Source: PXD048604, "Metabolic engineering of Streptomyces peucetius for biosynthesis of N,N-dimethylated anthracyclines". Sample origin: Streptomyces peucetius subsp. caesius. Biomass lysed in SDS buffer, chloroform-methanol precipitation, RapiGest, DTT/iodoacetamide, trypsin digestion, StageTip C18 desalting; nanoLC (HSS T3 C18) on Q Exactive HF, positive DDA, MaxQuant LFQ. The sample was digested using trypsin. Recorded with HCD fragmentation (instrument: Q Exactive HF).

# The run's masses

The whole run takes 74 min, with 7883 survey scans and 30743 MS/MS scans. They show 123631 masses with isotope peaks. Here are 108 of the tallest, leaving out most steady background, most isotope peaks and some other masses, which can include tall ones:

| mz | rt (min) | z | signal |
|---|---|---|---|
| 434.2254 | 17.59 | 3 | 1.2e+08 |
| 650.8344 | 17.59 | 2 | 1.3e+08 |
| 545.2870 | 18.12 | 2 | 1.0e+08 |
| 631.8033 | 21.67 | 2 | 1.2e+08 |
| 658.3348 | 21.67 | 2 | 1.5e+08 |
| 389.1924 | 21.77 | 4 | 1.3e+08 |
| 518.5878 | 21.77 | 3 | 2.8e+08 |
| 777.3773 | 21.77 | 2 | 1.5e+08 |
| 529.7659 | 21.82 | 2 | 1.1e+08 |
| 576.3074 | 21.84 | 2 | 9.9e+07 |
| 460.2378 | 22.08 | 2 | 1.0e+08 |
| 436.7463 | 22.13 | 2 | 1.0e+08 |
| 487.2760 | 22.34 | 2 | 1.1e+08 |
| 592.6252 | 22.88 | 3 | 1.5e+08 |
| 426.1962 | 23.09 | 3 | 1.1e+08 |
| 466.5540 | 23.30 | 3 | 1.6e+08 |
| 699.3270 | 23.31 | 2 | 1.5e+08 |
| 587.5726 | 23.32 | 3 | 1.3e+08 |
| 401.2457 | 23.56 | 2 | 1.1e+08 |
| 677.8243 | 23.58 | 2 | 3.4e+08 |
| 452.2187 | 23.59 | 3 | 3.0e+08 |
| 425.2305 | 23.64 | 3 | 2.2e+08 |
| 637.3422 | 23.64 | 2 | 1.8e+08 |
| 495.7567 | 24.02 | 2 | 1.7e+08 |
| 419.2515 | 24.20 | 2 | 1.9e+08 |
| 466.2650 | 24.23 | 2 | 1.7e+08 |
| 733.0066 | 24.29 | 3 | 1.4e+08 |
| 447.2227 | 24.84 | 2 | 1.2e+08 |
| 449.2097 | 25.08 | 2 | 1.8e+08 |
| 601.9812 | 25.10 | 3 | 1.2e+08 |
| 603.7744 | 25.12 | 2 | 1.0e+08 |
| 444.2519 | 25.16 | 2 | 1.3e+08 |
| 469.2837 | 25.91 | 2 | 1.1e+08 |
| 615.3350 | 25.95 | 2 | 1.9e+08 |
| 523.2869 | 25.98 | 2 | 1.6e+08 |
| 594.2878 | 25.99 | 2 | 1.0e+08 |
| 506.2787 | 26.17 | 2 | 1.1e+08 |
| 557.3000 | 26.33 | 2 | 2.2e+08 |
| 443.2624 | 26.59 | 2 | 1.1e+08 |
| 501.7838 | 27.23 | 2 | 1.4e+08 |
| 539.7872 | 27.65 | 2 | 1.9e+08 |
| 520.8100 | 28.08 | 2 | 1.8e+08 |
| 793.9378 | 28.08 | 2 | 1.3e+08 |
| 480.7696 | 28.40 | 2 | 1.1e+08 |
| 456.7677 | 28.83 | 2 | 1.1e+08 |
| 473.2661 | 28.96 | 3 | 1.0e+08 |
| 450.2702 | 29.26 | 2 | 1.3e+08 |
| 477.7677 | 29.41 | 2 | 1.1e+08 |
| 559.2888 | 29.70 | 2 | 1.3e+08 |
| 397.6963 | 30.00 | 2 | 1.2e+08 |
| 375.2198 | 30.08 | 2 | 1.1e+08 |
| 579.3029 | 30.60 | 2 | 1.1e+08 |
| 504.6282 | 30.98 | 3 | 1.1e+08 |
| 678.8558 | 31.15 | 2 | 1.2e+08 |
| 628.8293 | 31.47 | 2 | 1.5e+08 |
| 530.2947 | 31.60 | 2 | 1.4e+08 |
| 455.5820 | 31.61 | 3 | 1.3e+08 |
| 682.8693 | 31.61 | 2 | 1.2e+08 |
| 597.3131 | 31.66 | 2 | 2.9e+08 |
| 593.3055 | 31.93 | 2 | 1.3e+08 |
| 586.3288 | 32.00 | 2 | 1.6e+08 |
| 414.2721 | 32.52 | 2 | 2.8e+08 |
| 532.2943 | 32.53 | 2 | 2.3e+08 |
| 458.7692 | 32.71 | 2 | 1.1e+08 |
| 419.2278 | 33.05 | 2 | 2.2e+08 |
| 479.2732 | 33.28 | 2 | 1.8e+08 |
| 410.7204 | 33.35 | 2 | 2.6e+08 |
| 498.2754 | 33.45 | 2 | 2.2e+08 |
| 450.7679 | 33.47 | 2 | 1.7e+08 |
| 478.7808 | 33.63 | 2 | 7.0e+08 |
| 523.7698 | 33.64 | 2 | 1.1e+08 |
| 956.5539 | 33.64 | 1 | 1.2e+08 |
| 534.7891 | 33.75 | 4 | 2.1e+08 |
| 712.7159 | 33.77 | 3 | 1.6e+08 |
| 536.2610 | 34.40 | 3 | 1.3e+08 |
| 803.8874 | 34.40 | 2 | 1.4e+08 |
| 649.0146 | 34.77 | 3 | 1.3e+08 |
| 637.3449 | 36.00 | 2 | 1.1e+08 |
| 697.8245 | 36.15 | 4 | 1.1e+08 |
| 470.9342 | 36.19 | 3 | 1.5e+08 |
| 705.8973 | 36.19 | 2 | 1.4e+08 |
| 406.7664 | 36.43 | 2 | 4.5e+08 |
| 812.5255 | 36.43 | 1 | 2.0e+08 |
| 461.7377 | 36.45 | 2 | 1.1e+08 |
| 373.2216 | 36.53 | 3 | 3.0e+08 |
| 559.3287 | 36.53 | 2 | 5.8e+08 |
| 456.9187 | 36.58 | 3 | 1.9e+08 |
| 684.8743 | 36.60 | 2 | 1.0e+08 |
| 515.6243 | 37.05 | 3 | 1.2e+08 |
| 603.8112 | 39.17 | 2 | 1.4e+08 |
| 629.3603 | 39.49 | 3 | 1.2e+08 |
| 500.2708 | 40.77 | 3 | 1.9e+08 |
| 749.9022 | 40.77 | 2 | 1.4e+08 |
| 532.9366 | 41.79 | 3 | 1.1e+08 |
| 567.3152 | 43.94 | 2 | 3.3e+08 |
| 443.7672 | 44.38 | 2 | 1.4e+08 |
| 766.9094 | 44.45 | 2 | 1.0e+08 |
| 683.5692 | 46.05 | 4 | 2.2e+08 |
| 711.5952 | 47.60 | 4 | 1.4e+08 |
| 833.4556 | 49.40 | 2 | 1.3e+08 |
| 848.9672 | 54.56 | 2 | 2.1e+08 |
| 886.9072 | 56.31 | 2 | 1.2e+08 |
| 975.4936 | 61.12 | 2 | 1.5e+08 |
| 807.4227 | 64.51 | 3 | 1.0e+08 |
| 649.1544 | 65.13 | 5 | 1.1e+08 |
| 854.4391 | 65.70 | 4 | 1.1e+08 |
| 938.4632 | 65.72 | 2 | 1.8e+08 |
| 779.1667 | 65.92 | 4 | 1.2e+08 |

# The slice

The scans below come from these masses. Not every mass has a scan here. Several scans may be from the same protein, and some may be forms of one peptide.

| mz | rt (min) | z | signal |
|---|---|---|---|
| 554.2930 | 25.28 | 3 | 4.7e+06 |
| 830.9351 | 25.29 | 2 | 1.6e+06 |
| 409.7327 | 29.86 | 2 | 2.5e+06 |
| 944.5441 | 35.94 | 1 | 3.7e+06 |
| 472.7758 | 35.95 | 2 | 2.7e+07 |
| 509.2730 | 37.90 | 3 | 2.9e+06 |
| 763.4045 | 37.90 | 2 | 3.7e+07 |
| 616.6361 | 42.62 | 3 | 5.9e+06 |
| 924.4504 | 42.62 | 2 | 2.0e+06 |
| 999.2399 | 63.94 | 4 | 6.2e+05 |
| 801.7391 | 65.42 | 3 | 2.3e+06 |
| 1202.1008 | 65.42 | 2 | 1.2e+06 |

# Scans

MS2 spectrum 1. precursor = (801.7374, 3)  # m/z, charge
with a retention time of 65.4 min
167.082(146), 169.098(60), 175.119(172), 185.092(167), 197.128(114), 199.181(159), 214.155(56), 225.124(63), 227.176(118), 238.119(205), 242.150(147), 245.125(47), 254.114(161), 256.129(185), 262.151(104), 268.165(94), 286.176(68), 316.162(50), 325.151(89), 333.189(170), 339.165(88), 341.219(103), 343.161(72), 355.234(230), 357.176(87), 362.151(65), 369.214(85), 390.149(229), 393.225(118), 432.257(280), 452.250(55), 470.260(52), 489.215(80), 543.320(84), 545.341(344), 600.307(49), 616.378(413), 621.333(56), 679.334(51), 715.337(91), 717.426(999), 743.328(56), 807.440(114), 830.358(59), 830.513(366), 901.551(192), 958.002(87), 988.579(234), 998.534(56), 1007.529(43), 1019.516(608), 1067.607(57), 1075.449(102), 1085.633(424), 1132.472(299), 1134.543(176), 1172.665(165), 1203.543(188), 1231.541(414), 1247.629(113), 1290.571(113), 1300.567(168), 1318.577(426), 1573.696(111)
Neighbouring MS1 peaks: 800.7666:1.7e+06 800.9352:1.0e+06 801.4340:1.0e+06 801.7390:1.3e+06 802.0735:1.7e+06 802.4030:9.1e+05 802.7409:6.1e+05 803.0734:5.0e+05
Match: C[+39.9949]FVVDERGEGVSPSAITALVASR, 0.70
Source protein: Phosphomannomutase/phosphoglucomutase (OGH68_13780, A0ABY6I626), if the peptide is right
What each peak is:
internal SP-H2O	167.082
y1	175.119
internal SP	185.092
internal PSA-H2O	238.119
y2-NH3	245.125
internal PSA	256.129
y2	262.151
internal AIT-H2O	268.165
internal AIT	286.176
y3-NH3	316.162
y3	333.189
internal GEGV	343.161
internal ALVA	355.234
a3	362.151
internal PSAI	369.214
b3	390.149
y4	432.257
internal PSAIT	470.260
b4	489.215
y11++	543.320
y5	545.341
y6	616.378
y7	717.426
y8	830.513
y9	901.551
y19++	958.002
y10	988.579
y20-H2O++	998.534
y20++	1007.529
b9	1075.449
y11	1085.633
b10	1132.472
y12	1172.665
a11	1203.543
b11	1231.541
a12	1290.571
b12-H2O	1300.567
b12	1318.577
b15	1573.696

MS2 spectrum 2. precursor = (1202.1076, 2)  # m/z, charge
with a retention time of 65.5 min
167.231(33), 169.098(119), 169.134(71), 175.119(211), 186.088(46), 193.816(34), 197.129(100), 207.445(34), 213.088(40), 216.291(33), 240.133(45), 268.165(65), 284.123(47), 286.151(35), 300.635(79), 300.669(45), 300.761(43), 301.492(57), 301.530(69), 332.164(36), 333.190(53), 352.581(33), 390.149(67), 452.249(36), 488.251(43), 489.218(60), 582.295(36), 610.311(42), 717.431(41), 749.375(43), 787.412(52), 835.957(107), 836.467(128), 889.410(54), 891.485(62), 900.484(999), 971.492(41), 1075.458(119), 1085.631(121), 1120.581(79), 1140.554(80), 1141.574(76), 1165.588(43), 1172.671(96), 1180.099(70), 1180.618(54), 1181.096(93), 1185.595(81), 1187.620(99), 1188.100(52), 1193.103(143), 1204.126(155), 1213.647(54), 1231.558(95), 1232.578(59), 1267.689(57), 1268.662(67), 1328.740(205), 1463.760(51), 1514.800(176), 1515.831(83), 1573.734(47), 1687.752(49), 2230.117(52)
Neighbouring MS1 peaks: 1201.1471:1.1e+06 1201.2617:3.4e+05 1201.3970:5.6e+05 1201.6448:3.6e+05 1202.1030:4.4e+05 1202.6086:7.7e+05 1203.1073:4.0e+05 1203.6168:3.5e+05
Match: C[+39.9949]FVVDERGEGVSPSAITALVASR, 0.70
Source protein: Phosphomannomutase/phosphoglucomutase (OGH68_13780, A0ABY6I626), if the peptide is right
What each peak is:
y1	175.119
internal ER	286.151
y3	333.190
b3	390.149
b4	489.218
y7	717.431
y17++	835.957
y18-H2O++	891.485
y18++	900.484
b9	1075.458
y11	1085.631
y12	1172.671
p-H2O++	1193.103
b11	1231.558
y14	1328.740
y16	1514.800

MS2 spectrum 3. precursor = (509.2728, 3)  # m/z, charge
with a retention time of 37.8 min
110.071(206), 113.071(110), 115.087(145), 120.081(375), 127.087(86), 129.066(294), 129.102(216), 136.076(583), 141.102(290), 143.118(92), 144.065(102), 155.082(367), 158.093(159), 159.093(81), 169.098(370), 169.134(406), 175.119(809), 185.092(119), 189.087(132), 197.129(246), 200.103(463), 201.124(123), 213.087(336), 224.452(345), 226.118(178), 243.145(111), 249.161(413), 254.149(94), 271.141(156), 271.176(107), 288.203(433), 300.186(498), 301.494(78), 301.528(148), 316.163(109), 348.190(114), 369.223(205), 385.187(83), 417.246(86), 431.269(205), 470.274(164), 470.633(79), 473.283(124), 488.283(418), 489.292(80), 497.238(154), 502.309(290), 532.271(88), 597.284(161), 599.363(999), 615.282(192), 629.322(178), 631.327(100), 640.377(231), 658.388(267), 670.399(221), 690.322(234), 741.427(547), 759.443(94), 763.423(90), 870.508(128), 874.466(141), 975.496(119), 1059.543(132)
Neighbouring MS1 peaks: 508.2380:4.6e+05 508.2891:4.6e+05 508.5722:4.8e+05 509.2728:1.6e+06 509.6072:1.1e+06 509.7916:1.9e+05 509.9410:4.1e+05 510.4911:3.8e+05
Match: AGAAPVGQDTGLAEIR, 0.99
Source protein: Phosphomannomutase/phosphoglucomutase (OGH68_13780, A0ABY6I626)
What each peak is:
b2	129.066
y1-NH3	158.093
y1	175.119
b3	200.103
a4	243.145
internal PVG	254.149
b4	271.141
y2-NH3	271.176
y2	288.203
y3	417.246
y4-H2O	470.274
y4	488.283
internal PVGQD	497.238
y6-H2O	640.377
y6	658.388
y7-H2O	741.427
y7	759.443
y8	874.466
y10	1059.543

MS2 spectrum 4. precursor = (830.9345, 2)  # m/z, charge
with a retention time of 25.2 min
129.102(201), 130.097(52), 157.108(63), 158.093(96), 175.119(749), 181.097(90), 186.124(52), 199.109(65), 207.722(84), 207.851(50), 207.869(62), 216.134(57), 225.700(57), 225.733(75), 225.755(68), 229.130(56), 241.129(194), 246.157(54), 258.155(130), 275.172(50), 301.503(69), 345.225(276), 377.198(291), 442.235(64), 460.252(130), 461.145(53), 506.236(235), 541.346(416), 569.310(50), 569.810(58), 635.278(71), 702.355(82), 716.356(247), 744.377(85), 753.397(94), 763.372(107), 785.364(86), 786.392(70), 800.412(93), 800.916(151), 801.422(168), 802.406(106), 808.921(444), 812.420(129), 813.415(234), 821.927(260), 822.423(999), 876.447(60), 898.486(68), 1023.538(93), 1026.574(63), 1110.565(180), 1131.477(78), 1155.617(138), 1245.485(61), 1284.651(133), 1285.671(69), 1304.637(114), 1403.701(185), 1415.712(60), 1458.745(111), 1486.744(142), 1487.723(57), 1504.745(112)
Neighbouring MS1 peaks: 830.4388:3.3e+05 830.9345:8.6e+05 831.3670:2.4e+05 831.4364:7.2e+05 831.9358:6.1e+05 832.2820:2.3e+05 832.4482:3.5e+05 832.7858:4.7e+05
Match: TRVGHSFIKEEMAR, 0.99
Source protein: Phosphomannomutase/phosphoglucomutase (OGH68_13780, A0ABY6I626)
What each peak is:
y1-H2O	157.108
y1-NH3	158.093
y1	175.119
y2-NH3	229.130
b2-NH3	241.129
y2	246.157
b2	258.155
y3	377.198
y4	506.236
b10-H2O++	569.310
b10-NH3++	569.810
y5	635.278
y12++	702.355
y6	763.372
p-H2O++	821.927
p-NH3++	822.423
y7	876.447
b8	898.486
y8	1023.538
b9	1026.574
y9	1110.565
b10	1155.617
b11	1284.651
y11	1304.637
y12	1403.701
b12	1415.712
a13	1458.745
b13	1486.744

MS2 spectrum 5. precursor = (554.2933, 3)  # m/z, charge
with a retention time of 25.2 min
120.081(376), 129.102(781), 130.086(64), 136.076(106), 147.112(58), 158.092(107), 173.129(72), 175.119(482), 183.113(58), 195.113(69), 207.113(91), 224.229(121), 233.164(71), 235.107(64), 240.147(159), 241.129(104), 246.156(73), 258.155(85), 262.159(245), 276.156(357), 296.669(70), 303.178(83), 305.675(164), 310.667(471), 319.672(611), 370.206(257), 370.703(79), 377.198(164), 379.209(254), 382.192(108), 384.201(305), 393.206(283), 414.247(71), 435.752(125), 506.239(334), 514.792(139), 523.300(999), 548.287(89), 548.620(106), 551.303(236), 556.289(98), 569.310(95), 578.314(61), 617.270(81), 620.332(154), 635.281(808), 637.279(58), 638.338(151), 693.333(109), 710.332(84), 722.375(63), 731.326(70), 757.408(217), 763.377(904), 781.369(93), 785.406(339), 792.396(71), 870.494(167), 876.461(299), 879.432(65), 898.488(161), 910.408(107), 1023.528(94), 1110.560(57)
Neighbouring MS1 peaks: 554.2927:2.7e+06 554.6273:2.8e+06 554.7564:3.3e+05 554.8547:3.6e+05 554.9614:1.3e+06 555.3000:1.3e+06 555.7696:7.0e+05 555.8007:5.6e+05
Same neutral mass as scan 4, in a different charge state and at about the same time. The peaks in common include scan 4's y2, y3, y4, y5, y6, y7, y8 and y9.
Match: TRVGHSFIKEEMAR, 0.99
Source protein: Phosphomannomutase/phosphoglucomutase (OGH68_13780, A0ABY6I626)
What each peak is:
Imm-F	120.081
y1-NH3	158.092
y1	175.119
internal SF-CO	207.113
internal SF	235.107
b2-H2O	240.147
b2-NH3	241.129
y2	246.156
b2	258.155
b5++	276.156
b6-H2O++	310.667
b6++	319.672
y3	377.198
y6++	382.192
b7-H2O++	384.201
b7++	393.206
b4	414.247
y4	506.239
p-H2O+++	548.287
p-NH3+++	548.620
b5	551.303
b10-H2O++	569.310
b10++	578.314
y5-H2O	617.270
b6-H2O	620.332
y5	635.281
b6	638.338
a7	757.408
y6	763.377
b7	785.406
a8	870.494
y7	876.461
b8	898.488
y8	1023.528
y9	1110.560

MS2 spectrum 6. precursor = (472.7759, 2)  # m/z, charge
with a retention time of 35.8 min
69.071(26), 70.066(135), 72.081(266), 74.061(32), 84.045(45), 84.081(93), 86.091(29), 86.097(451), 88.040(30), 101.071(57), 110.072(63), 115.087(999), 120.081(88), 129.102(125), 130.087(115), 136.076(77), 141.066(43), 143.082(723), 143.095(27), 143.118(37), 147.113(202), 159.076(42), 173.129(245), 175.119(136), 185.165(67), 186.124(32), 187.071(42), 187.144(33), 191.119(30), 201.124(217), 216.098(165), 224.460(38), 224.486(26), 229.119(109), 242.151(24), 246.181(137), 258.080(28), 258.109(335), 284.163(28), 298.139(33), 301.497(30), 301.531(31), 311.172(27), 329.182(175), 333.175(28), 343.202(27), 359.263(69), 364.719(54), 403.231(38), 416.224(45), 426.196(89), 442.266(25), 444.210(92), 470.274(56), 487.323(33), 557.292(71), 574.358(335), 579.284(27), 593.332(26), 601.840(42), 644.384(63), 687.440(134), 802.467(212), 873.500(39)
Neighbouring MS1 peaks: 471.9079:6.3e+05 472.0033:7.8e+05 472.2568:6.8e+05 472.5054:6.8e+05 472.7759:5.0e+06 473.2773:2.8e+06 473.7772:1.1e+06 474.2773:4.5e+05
Match: AADLSQIVK, 0.99
Source protein: Phosphomannomutase/phosphoglucomutase (OGH68_13780, A0ABY6I626)
What each peak is:
Imm-V	72.081
Imm-Q-NH3	84.045
Imm-K-NH3	84.081
Imm-L/I	86.097
Imm-D	88.040
Imm-Q	101.071
a2	115.087
y1-H2O	129.102
y1-NH3	130.087
b2	143.082
y1	147.113
internal AD-CO	159.076
internal LS-CO	173.129
internal AD	187.071
internal LS	201.124
internal SQ	216.098
internal DL	229.119
internal QI	242.151
y2	246.181
b3	258.109
internal LSQ-H2O	311.172
internal LSQ	329.182
y3	359.263
internal LSQI	442.266
internal DLSQ	444.210
y4	487.323
y5	574.358
y6	687.440
y7	802.467
y8	873.500

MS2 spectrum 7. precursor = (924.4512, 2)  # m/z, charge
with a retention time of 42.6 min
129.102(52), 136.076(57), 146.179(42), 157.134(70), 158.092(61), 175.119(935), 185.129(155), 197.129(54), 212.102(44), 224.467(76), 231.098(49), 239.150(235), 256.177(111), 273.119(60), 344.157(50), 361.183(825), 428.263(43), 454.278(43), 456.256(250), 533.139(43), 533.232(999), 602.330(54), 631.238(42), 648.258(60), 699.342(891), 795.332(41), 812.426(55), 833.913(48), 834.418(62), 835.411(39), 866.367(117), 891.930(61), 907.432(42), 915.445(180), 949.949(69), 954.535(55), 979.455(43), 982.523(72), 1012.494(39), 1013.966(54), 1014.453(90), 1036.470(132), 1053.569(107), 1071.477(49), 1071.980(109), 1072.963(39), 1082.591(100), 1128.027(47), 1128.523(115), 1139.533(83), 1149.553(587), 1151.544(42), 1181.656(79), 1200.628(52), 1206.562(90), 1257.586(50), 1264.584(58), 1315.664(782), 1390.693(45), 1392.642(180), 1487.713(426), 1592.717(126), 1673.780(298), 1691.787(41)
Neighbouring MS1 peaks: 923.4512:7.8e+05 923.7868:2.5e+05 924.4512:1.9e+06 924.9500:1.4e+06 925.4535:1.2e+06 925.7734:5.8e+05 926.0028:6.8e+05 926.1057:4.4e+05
Match: VRAEGADLGLAFDGDADR, 0.99
Source protein: Phosphomannomutase/phosphoglucomutase (OGH68_13780, A0ABY6I626)
What each peak is:
internal LA-CO	157.134
y1-NH3	158.092
y1	175.119
internal LA	185.129
b2-NH3	239.150
b2	256.177
y2-NH3	273.119
y3-NH3	344.157
y3	361.183
a4	428.263
b4	456.256
y5	533.232
y6-NH3	631.238
y6	648.258
b7	699.342
y7	795.332
b8	812.426
y8	866.367
p-H2O++	915.445
a10	954.535
y9	979.455
b10	982.523
y10	1036.470
b11	1053.569
y11	1149.553
b12	1200.628
y12	1264.584
b13	1315.664
y14	1392.642
b15	1487.713
y16	1592.717
b17	1673.780

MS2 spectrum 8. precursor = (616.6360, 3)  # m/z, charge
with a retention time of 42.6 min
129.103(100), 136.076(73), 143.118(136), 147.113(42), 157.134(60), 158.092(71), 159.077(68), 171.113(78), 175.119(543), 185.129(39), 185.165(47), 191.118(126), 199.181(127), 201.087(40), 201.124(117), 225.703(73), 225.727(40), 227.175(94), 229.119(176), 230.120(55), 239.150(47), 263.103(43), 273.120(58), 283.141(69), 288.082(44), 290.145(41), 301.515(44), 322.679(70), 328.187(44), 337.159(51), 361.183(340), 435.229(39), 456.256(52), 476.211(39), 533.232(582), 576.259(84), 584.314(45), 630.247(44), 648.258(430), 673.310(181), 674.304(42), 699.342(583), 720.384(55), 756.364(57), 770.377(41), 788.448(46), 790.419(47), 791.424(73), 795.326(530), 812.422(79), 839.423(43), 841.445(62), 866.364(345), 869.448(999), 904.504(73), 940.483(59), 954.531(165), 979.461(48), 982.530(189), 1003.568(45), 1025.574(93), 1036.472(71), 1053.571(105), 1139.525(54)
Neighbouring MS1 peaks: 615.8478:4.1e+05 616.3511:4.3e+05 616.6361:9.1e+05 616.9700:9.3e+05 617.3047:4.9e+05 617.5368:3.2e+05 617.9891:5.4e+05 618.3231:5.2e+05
Same neutral mass as scan 7, in a different charge state and at about the same time. The peaks in common include scan 7's b11, y1, y3, y5, y6, y7, y8 and y10.
Match: VRAEGADLGLAFDGDADR, 0.99
Source protein: Phosphomannomutase/phosphoglucomutase (OGH68_13780, A0ABY6I626)
What each peak is:
internal LG-CO	143.118
internal LA-CO	157.134
y1-NH3	158.092
internal LG	171.113
y1	175.119
internal LA	185.129
internal AE	201.087
internal DL-CO	201.124
internal DL	229.119
b2-NH3	239.150
internal FD	263.103
y2-NH3	273.120
internal DGD	288.082
y2	290.145
y3	361.183
b9++	435.229
b4	456.256
y4	476.211
y5	533.232
b6	584.314
y6-H2O	630.247
y6	648.258
b7	699.342
y7	795.326
b8	812.422
y8	866.364
b9	869.448
a10	954.531
b10	982.530
a11	1025.574
y10	1036.472
b11	1053.571

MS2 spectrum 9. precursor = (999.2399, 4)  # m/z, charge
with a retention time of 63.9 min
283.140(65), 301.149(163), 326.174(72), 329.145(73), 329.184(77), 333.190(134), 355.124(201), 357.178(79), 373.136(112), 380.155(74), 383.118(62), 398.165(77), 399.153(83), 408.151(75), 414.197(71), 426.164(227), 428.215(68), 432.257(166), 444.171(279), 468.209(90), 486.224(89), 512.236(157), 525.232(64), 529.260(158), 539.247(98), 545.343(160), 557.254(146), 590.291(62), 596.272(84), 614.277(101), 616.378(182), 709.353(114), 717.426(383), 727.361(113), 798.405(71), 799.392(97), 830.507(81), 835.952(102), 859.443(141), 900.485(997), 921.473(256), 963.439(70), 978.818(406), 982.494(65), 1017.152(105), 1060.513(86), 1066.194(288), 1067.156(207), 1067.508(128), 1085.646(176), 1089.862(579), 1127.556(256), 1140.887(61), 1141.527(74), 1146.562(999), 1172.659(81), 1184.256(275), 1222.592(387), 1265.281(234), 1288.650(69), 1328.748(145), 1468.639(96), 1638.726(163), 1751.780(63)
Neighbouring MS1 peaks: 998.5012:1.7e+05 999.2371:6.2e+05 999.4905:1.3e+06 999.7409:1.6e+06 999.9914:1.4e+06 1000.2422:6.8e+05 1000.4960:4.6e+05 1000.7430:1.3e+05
Match: AEGADLGLAFDGDADRC[+57.0215]FVVDERGEGVSPSAITALVASR, 0.99
Source protein: Phosphomannomutase/phosphoglucomutase (OGH68_13780, A0ABY6I626)
What each peak is:
a4	301.149
b4	329.145
y3	333.190
internal GADL	357.178
internal EGAD	373.136
b5-H2O	426.164
y4	432.257
b5	444.171
a6	529.260
b6-H2O	539.247
y5	545.343
b6	557.254
b7-H2O	596.272
b7	614.277
y6	616.378
b8-H2O	709.353
y7	717.426
b8	727.361
b9	798.405
y8	830.507
y17++	835.952
y24+++	859.443
y18++	900.485
y26+++	921.473
y28+++	978.818
y29+++	1017.152
b11	1060.513
y30+++	1066.194
y11	1085.646
y31+++	1089.862
y32+++	1127.556
y33+++	1146.562
y12	1172.659
y34+++	1184.256
y35+++	1222.592
y37+++	1265.281
y24++	1288.650
y14	1328.748

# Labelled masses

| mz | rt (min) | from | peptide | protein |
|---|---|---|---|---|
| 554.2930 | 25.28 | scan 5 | TRVGHSFIKEEMAR | Phosphomannomutase/phosphoglucomutase (A0ABY6I626) |
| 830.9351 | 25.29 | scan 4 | TRVGHSFIKEEMAR | Phosphomannomutase/phosphoglucomutase (A0ABY6I626) |
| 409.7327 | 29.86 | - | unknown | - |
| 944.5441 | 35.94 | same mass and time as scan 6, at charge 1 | AADLSQIVK | Phosphomannomutase/phosphoglucomutase (A0ABY6I626) |
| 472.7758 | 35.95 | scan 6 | AADLSQIVK | Phosphomannomutase/phosphoglucomutase (A0ABY6I626) |
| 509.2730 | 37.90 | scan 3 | AGAAPVGQDTGLAEIR | Phosphomannomutase/phosphoglucomutase (A0ABY6I626) |
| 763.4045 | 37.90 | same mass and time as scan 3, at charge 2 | AGAAPVGQDTGLAEIR | Phosphomannomutase/phosphoglucomutase (A0ABY6I626) |
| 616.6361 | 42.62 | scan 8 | VRAEGADLGLAFDGDADR | Phosphomannomutase/phosphoglucomutase (A0ABY6I626) |
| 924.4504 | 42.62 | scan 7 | VRAEGADLGLAFDGDADR | Phosphomannomutase/phosphoglucomutase (A0ABY6I626) |
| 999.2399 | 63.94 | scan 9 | AEGADLGLAFDGDADRC[+57.0215]FVVDERGEGVSPSAITALVASR | Phosphomannomutase/phosphoglucomutase (A0ABY6I626) |
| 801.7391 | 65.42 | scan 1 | C[+39.9949]FVVDERGEGVSPSAITALVASR (uncertain) | Phosphomannomutase/phosphoglucomutase (A0ABY6I626), if the peptide is right |
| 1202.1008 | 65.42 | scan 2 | C[+39.9949]FVVDERGEGVSPSAITALVASR (uncertain) | Phosphomannomutase/phosphoglucomutase (A0ABY6I626), if the peptide is right |

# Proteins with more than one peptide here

- Scans 3, 4, 5, 6, 7, 8 and 9: 5 peptides of Phosphomannomutase/phosphoglucomutase (OGH68_13780, A0ABY6I626). These scans cover residues 2-10, 113-128, 231-271 and 305-318 of its 453 residues. Scans 1 and 2 may belong here too.